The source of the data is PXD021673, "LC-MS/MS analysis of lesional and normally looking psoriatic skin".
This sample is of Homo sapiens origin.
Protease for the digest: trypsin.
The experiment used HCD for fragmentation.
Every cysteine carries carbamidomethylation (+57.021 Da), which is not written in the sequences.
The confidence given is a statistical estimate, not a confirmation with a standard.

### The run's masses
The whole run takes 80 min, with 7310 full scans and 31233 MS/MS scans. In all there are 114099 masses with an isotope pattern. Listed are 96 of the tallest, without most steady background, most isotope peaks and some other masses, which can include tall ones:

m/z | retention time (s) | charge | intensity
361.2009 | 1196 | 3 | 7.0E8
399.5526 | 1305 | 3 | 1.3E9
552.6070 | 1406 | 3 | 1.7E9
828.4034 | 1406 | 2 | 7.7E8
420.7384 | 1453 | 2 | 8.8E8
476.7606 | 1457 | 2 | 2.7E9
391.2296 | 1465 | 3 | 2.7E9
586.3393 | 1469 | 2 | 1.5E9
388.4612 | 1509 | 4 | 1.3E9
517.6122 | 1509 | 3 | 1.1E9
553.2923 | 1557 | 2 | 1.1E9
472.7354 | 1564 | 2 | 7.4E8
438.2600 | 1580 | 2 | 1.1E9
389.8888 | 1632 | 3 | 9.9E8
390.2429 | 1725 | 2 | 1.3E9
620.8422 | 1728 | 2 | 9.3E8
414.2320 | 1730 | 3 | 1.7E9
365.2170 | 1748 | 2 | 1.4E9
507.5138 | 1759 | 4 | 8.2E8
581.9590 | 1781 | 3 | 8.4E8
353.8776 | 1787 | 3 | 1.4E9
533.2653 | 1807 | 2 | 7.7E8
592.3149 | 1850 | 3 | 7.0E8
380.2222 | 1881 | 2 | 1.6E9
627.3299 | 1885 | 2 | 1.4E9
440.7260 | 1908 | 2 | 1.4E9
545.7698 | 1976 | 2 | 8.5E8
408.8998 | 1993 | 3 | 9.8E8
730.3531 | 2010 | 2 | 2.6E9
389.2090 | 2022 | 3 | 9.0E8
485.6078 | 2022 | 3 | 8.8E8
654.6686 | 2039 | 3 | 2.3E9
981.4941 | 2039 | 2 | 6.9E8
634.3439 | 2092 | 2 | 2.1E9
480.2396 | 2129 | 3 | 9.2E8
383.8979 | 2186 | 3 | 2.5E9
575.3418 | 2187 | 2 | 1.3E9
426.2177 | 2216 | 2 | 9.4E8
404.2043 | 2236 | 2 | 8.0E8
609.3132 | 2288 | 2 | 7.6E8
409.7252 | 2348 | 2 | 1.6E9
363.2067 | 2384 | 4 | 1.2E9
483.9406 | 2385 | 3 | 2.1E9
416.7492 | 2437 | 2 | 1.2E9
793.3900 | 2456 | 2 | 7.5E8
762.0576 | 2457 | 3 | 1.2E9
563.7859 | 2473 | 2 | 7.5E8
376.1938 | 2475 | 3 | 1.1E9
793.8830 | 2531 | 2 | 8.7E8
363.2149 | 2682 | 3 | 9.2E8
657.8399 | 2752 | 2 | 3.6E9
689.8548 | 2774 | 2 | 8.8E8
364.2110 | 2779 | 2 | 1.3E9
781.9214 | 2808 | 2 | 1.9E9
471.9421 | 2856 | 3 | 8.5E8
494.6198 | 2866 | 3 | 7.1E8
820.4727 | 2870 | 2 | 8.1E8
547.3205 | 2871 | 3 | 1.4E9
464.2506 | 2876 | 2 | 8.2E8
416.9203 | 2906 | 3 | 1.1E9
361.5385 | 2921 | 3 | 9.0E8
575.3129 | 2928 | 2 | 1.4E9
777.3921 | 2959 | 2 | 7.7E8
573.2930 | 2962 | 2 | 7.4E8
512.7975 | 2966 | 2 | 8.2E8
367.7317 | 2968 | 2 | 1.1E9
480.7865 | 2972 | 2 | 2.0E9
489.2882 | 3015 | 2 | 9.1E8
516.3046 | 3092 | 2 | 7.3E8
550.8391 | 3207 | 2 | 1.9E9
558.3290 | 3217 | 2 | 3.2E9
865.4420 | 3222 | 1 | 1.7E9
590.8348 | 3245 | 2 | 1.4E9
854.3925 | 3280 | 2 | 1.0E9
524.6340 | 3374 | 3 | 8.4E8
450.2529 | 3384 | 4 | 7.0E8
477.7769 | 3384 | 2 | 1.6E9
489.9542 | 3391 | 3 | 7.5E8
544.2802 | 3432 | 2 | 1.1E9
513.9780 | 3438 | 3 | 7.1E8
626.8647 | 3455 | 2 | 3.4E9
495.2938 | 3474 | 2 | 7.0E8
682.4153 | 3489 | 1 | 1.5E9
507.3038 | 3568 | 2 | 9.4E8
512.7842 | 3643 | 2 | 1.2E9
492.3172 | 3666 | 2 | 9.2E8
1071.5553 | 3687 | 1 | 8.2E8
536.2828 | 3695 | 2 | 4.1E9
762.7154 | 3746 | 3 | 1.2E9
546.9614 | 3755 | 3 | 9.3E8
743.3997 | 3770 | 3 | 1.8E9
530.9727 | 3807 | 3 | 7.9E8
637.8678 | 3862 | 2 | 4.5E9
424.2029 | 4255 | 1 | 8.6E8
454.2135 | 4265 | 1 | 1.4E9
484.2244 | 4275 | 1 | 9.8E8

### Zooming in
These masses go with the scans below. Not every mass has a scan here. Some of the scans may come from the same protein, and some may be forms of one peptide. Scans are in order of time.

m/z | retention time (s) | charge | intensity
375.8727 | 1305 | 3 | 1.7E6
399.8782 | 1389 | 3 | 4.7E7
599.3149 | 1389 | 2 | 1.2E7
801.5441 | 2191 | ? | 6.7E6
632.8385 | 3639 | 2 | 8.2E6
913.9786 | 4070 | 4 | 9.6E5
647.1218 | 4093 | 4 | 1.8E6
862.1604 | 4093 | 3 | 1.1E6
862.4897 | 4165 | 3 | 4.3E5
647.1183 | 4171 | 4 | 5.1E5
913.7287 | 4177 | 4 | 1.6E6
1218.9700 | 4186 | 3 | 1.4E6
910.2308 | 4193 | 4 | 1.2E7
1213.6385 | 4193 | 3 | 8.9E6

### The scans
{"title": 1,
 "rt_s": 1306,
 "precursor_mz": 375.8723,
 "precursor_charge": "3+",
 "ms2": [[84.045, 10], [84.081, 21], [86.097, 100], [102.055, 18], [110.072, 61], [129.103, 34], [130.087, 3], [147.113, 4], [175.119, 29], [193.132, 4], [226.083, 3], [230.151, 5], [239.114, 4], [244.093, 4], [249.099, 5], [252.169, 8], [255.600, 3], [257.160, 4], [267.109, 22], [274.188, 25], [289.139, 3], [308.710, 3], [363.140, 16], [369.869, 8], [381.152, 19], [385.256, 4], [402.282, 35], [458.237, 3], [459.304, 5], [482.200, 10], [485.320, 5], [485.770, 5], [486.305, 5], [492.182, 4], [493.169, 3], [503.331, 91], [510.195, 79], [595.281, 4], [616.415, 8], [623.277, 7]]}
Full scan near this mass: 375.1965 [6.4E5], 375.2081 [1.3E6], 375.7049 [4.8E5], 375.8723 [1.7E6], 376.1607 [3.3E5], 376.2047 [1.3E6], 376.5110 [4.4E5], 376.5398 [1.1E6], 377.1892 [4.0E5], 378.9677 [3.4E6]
Match: HENEITKVR
Chance of being right: 99%
What each peak is:
86.097: imm L/I
503.331: y4
510.195: b4
110.072: imm H
402.282: y3
175.119: y1
274.188: y2
267.109: b2
84.081: imm K-NH3
381.152: b3
102.055: imm E
363.140: b3-H2O
482.200: a4
84.045: imm E-H2O
252.169: y4^2+
616.415: y5
369.869: parent-H2O^3+
623.277: b5
230.151: int(TK)
485.320: y4-H2O
485.770: y8-H2O^2+
249.099: b2-H2O
486.305: y4-NH3
244.093: int(EN)
239.114: a2
193.132: y3-NH3^2+
595.281: a5
492.182: b4-H2O
257.160: y2-NH3
385.256: y3-NH3
226.083: int(EN-H2O)
255.600: b4^2+
308.710: y5^2+
493.169: b4-NH3

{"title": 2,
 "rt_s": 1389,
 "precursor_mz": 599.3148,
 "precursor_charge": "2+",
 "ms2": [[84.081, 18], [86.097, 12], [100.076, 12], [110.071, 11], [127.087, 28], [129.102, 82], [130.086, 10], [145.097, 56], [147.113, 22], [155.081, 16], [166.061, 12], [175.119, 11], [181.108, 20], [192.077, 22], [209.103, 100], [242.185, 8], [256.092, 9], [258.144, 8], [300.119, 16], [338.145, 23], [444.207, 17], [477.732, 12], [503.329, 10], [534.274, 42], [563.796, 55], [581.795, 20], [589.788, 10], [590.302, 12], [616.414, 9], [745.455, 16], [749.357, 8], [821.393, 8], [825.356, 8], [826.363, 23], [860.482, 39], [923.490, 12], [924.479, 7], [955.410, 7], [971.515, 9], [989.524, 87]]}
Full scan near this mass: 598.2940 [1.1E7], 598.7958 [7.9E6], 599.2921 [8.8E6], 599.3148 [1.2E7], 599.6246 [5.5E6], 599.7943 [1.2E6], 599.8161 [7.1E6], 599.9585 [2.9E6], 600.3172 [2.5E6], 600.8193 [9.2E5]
Compared with scan 1, the neutral mass is about 72.02 Da heavier. The peaks in common include that scan's y1, y4 and y5.
Match: AHEN(deam)EITKVR
Chance of being right: 99%
What each peak is:
209.103: b2
989.524: y8
563.796: y9^2+
860.482: y7
338.145: b3
181.108: a2
84.081: imm K-NH3
745.455: y6
86.097: imm L/I
590.302: parent-H2O^2+
175.119: y1
110.071: imm H
503.329: y4
616.414: y5
971.515: y8-H2O

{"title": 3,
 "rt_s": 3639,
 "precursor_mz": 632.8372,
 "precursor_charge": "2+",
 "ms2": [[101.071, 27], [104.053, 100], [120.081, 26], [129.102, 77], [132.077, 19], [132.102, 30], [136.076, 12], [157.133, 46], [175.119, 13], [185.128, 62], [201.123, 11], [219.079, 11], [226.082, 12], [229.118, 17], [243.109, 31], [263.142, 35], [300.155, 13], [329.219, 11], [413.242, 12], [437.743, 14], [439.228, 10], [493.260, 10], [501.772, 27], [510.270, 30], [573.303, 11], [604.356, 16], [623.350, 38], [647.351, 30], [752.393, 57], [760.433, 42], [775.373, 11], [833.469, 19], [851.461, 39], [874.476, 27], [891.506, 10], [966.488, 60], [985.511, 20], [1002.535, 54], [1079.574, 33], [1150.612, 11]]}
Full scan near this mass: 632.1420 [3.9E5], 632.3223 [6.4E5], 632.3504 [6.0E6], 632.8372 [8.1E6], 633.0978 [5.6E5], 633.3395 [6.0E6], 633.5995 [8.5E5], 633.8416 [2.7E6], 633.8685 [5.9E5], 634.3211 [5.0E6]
Match: KVTFNGLNQMI
Chance of being right: 99%
What each peak is:
104.053: imm M
1002.535: b9
760.433: b7
263.142: y2
132.102: y1
647.351: b6
101.071: imm Q
874.476: b8
501.772: b9^2+
120.081: imm F
985.511: b9-NH3
437.743: b8^2+
329.219: b3
573.303: b5-NH3
493.260: b9-NH3^2+

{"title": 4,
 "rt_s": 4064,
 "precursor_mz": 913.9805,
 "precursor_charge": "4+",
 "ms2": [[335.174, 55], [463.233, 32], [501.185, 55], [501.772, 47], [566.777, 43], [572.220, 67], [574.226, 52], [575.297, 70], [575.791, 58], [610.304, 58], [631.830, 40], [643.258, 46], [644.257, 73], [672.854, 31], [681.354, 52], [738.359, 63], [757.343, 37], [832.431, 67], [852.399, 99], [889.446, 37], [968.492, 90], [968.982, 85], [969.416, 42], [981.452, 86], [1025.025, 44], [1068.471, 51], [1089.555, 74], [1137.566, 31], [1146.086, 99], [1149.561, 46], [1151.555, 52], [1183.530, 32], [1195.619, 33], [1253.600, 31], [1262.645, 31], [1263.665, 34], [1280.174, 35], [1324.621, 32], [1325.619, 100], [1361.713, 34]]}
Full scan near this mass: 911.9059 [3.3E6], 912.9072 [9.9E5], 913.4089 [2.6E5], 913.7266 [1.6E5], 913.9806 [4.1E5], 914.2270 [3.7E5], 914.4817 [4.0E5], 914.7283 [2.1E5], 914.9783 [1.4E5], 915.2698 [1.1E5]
Match: KVTFNGLNQM(ox)IVIELGTNPLKSSGIENGAFQGMK picked at isotope +1
Chance of being right: 99%
What each peak is:
1325.619: y13
1146.086: y22^2+
852.399: y8
968.492: y19^2+
981.452: y9
1089.555: y21^2+
575.297: b10^2+
832.431: y16^2+
738.359: y7
610.304: y5
335.174: y3
1151.555: y11
681.354: b12^2+
501.772: b9^2+
1149.561: b10
1025.025: y20^2+
566.777: b10-NH3^2+
631.830: b11^2+
889.446: y17^2+
1361.713: b12
1195.619: y23^2+
463.233: y4
672.854: b12-NH3^2+
1137.566: y22-NH3^2+
1262.645: b11

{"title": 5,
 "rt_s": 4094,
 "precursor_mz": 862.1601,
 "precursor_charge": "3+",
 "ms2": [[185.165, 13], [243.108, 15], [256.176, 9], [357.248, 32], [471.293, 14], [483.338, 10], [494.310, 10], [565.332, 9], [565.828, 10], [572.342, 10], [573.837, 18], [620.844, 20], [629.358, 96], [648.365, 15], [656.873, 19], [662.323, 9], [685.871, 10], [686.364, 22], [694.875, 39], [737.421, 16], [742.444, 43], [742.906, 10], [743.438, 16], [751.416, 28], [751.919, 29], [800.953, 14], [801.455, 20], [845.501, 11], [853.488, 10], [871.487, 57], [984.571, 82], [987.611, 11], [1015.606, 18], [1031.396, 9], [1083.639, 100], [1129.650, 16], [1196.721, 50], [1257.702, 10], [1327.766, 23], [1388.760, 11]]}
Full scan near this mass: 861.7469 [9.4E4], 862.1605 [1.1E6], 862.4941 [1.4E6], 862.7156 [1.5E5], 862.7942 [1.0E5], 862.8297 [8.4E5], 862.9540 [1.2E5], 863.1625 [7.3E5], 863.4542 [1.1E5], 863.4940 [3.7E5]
Match: VRKVTFNGLNQMIVIELGTNPLK
Chance of being right: 99%
What each peak is:
1083.639: y10
629.358: y6
984.571: y9
871.487: y8
1196.721: y11
742.444: y7
694.875: b12^2+
357.248: y3
751.919: b13^2+ M+1
751.416: b13^2+
1327.766: y12
686.364: b12-NH3^2+
620.844: b11-NH3^2+
801.455: b14^2+ M+1
1015.606: b9
1129.650: b10
243.108: int(NQ)
800.953: b14^2+
471.293: y4
845.501: b7
1388.760: b12
987.611: a9
572.342: y5
742.906: b13-NH3^2+
1257.702: b11
853.488: y8-H2O
483.338: b4
685.871: b12-H2O^2+
256.176: b2
565.332: b10^2+

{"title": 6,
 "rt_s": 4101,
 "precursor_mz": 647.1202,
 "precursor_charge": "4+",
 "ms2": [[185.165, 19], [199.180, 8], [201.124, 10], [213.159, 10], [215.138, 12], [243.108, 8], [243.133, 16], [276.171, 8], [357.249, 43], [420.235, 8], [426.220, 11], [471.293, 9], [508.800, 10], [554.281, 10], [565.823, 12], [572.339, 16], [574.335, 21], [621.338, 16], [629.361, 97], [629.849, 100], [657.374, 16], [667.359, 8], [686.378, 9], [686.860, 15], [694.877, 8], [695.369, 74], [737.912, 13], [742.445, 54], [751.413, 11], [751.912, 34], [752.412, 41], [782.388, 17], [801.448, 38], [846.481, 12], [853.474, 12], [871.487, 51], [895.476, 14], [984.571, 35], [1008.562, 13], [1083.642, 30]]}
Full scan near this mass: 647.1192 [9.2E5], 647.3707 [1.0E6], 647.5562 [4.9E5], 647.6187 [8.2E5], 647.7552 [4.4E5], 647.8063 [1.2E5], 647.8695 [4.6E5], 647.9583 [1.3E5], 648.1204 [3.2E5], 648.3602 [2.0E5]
Against scan 5, the neutral mass is about 0.99 Da heavier. The peaks in common include that scan's y3, y4, y5, y6, y7, y8, y9 and y10. Moved by the same mass, divided by the ion's charge: scan 5's b7 to 846.481, b10^2+ to 565.823, b12^2+ to 695.369, b13^2+ to 751.912, b14^2+ to 801.448.
Match: VRKVTFN(deam)GLNQMIVIELGTNPLK
Chance of being right: 95%
What each peak is:
629.849: b11^2+
629.361: y6
695.369: b12^2+
742.445: y7
871.487: y8
357.249: y3
752.412: b13^2+ M+1
801.448: b14^2+
984.571: y9
751.912: b13^2+
1083.642: y10
185.165: int(IV-CO)
621.338: b11-NH3^2+
243.133: int(IE)
572.339: y5
686.860: b12-NH3^2+
846.481: b7
565.823: b10^2+
215.138: int(IE-CO)
853.474: y8-H2O
213.159: int(IV)
201.124: int(VT)
508.800: b9^2+
471.293: y4
243.108: int(NQ)
420.235: b11^3+

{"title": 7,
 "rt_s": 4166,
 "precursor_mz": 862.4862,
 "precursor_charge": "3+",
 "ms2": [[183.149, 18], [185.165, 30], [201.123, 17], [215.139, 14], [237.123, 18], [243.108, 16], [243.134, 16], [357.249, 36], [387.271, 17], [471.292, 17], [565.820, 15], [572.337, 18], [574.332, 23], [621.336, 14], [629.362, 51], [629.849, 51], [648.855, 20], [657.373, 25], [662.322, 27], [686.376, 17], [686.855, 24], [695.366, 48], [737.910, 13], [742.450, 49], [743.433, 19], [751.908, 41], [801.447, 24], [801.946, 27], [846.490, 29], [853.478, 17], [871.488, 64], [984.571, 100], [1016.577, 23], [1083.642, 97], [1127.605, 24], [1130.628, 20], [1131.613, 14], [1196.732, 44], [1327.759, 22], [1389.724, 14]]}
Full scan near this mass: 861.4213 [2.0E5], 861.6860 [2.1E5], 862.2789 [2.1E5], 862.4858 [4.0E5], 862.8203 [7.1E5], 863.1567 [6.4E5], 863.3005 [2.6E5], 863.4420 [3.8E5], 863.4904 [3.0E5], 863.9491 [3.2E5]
Same neutral mass as scan 6, in a different charge state. Shared peaks include scan 6's y3, y4, y5, y6, y7, y8, y9 and y10.
Match: VRKVTFN(deam)GLNQMIVIELGTNPLK
Chance of being right: 90%
What each peak is:
984.571: y9
1083.642: y10
871.488: y8
629.362: y6
629.849: b11^2+
742.450: y7
695.366: b12^2+
1196.732: y11
751.908: b13^2+
357.249: y3
846.490: b7
801.946: b14^2+ M+1
686.855: b12-NH3^2+
801.447: b14^2+
1016.577: b9
1327.759: y12
1130.628: b10
572.337: y5
201.123: int(VT)
471.292: y4
853.478: y8-H2O
686.376: b12-H2O^2+
243.108: int(NQ)
243.134: int(IE)
565.820: b10^2+
621.336: b11-NH3^2+
215.139: int(IE-CO)
1389.724: b12

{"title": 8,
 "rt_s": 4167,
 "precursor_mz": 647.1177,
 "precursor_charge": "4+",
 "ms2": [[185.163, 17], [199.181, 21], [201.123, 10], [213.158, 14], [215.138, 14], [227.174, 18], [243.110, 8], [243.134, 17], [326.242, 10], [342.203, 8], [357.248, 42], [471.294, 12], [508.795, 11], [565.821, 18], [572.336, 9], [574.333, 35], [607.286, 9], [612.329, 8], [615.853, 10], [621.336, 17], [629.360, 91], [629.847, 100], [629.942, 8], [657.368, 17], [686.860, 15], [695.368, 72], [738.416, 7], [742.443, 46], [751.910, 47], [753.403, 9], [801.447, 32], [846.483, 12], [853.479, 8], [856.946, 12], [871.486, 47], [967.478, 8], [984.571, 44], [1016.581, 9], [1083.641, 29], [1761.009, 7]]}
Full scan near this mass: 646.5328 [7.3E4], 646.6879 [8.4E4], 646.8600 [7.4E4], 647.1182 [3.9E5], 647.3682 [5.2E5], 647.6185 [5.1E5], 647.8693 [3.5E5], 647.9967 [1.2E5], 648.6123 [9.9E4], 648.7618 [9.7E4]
The same neutral mass as scan 7, in a different charge state and at about the same time. The peaks in common include scan 7's y3, y4, y5, y6, y7, y8, y9 and y10.
Match: VRKVTFN(deam)GLNQMIVIELGTNPLK
Chance of being right: 95%
What each peak is:
629.847: b11^2+
629.360: y6
695.368: b12^2+
871.486: y8
751.910: b13^2+
742.443: y7
984.571: y9
357.248: y3
801.447: b14^2+
1083.641: y10
565.821: b10^2+
185.163: int(IV-CO)
243.134: int(IE)
621.336: b11-NH3^2+
686.860: b12-NH3^2+
213.158: int(IV)
215.138: int(IE-CO)
846.483: b7
471.294: y4
508.795: b9^2+
201.123: int(VT)
326.242: int(IVI)
1016.581: b9
572.336: y5
853.479: y8-H2O
243.110: int(NQ)
342.203: int(VIE)
612.329: y6-NH3

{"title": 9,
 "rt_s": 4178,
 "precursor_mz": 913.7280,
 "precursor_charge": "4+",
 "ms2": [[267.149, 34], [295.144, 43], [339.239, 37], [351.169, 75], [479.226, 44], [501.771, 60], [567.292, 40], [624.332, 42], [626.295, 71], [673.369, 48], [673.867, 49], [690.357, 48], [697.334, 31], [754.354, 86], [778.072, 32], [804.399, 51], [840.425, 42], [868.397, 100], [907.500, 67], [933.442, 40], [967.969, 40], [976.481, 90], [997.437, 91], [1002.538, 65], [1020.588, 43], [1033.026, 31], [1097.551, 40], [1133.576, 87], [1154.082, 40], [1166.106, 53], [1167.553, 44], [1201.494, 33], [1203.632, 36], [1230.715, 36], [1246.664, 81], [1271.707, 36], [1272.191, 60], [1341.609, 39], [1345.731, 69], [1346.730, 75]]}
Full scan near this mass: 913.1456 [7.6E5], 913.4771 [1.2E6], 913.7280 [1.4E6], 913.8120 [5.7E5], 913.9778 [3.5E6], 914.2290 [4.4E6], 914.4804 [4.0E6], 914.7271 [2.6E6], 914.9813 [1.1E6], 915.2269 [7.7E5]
Match: KVTFNGLNQMIVIELGTNPLKSSGIENGAFQGM(ox)K
Chance of being right: 99%
What each peak is:
868.397: y8
997.437: y9
976.481: y19^2+
1133.576: b10
754.354: y7
1246.664: b11
1346.730: b12 M+1
351.169: y3
626.295: y5
1345.731: b12
1002.538: b9
501.771: b9^2+
804.399: y8-CH4SO
673.867: b12^2+ M+1
690.357: y7-CH4SO
673.369: b12^2+
479.226: y4
1167.553: y11
840.425: y16^2+
967.969: y19-NH3^2+
1097.551: y21^2+
567.292: b10^2+
1154.082: y22^2+
933.442: y9-CH4SO
1341.609: y13
339.239: int(PLK)
1203.632: y23^2+
1033.026: y20^2+
697.334: y6

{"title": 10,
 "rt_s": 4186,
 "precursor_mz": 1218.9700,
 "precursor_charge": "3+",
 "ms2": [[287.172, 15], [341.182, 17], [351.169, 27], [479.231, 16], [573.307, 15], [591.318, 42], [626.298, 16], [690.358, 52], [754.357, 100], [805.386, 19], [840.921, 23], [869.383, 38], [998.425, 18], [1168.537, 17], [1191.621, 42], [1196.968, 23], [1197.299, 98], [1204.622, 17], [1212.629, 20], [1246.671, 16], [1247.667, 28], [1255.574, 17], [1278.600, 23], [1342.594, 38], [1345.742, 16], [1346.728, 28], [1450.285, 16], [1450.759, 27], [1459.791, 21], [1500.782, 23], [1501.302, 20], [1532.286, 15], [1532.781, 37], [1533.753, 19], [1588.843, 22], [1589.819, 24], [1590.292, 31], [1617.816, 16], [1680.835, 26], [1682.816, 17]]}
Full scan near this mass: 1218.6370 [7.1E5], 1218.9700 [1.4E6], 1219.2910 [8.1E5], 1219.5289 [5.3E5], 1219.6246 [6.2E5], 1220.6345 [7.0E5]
Match: KVTFNGLNQMIVIELGTNPLKSSGIEN(deam)GAFQGM(ox)K picked at isotope +2
Chance of being right: 90%
What each peak is:
754.357: y7
1197.299: parent-CH4SO^3+ M+1
690.358: y7-CH4SO
869.383: y8
1342.594: y13
1532.781: y29^2+ M+1
1247.667: b11 M+1
351.169: y3
1680.835: y16
1196.968: parent-CH4SO^3+
1278.600: y13-CH4SO
840.921: y16^2+
1212.629: parent-NH3^3+
805.386: y8-CH4SO
998.425: y9
1255.574: y12
1168.537: y11
1246.671: b11
626.298: y5
1345.742: b12
1450.285: b27^2+
479.231: y4
1532.286: y29^2+
287.172: y3-CH4SO
573.307: b5-NH3

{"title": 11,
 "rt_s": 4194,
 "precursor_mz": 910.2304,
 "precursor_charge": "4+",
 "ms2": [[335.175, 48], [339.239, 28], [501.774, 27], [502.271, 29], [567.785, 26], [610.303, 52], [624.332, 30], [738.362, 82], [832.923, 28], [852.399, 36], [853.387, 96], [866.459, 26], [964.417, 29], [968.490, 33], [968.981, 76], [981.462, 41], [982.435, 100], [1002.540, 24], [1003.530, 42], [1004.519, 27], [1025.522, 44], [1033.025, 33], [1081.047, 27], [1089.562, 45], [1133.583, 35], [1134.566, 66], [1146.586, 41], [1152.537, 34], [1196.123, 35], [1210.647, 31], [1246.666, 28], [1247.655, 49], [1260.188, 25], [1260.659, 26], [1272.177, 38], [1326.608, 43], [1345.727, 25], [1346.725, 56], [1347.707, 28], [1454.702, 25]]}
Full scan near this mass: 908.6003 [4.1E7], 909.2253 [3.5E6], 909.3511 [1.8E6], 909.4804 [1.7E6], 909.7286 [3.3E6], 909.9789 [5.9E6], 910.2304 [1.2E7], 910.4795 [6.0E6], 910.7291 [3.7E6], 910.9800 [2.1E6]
Match: KVTFNGLNQMIVIELGTNPLKSSGIEN(deam)GAFQGMK picked at isotope +1
Chance of being right: 90%
What each peak is:
982.435: y9
853.387: y8
738.362: y7
968.981: y19^2+
1346.725: b12 M+1
610.303: y5
335.175: y3
1025.522: y20^2+
1326.608: y13
1146.586: y22^2+
1133.583: b10
1196.123: y23^2+
1152.537: y11
964.417: y9-H2O
502.271: b9^2+ M+1
1246.666: b11
832.923: y16^2+
339.239: int(PLK)
501.774: b9^2+
1081.047: y21-H2O^2+
1454.702: y14
1345.727: b12
1002.540: b9

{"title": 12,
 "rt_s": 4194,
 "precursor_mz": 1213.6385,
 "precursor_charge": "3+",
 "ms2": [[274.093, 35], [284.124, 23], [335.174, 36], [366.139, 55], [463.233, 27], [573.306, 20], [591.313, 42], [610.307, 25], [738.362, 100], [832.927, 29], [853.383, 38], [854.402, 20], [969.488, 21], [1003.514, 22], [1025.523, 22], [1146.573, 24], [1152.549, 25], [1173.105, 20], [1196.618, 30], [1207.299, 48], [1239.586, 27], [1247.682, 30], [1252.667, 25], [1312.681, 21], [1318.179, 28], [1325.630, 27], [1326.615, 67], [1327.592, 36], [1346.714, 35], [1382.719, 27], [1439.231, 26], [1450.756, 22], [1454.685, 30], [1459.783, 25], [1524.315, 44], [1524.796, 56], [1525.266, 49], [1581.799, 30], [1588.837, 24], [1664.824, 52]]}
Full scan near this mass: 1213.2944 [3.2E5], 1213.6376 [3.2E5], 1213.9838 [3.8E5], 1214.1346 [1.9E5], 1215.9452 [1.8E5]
Match: KVTFNGLNQMIVIELGTNPLKSSGIEN(deam)GAFQGMK picked at isotope +2
Chance of being right: 85%
What each peak is:
738.362: y7
1326.615: y13
1664.824: y16
1207.299: parent-NH3^3+
853.383: y8
335.174: y3
1454.685: y14
832.927: y16^2+
1318.179: y25^2+
463.233: y4
1239.586: y12
1439.231: y27^2+
1252.667: y24^2+
610.307: y5
1152.549: y11
1146.573: y22^2+
1025.523: y20^2+
573.306: b5-NH3

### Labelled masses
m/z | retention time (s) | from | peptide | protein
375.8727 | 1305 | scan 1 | HENEITKVR | DCN
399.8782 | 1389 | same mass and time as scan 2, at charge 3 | AHEN(deam)EITKVR | DCN
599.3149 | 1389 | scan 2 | AHEN(deam)EITKVR | DCN
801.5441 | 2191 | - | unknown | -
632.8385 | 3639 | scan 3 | KVTFNGLNQMI | DCN
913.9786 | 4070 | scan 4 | KVTFNGLNQM(ox)IVIELGTNPLKSSGIENGAFQGMK picked at isotope +1 | DCN
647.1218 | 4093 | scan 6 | VRKVTFN(deam)GLNQMIVIELGTNPLK | DCN
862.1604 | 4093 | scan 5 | VRKVTFNGLNQMIVIELGTNPLK | DCN
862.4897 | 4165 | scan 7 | VRKVTFN(deam)GLNQMIVIELGTNPLK | DCN
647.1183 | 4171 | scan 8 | VRKVTFN(deam)GLNQMIVIELGTNPLK | DCN
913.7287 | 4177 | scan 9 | KVTFNGLNQMIVIELGTNPLKSSGIENGAFQGM(ox)K | DCN
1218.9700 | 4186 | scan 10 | KVTFNGLNQMIVIELGTNPLKSSGIEN(deam)GAFQGM(ox)K picked at isotope +2 | DCN
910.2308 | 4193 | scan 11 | KVTFNGLNQMIVIELGTNPLKSSGIEN(deam)GAFQGMK picked at isotope +1 | DCN
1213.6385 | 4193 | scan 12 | KVTFNGLNQMIVIELGTNPLKSSGIEN(deam)GAFQGMK picked at isotope +2 | DCN

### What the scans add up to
- Scans 1, 2, 3, 4, 5, 6, 7, 8, 9, 10, 11 and 12: 5 peptides of Decorin (DCN, P07585). These scans cover residues 157-200 of its 359 residues.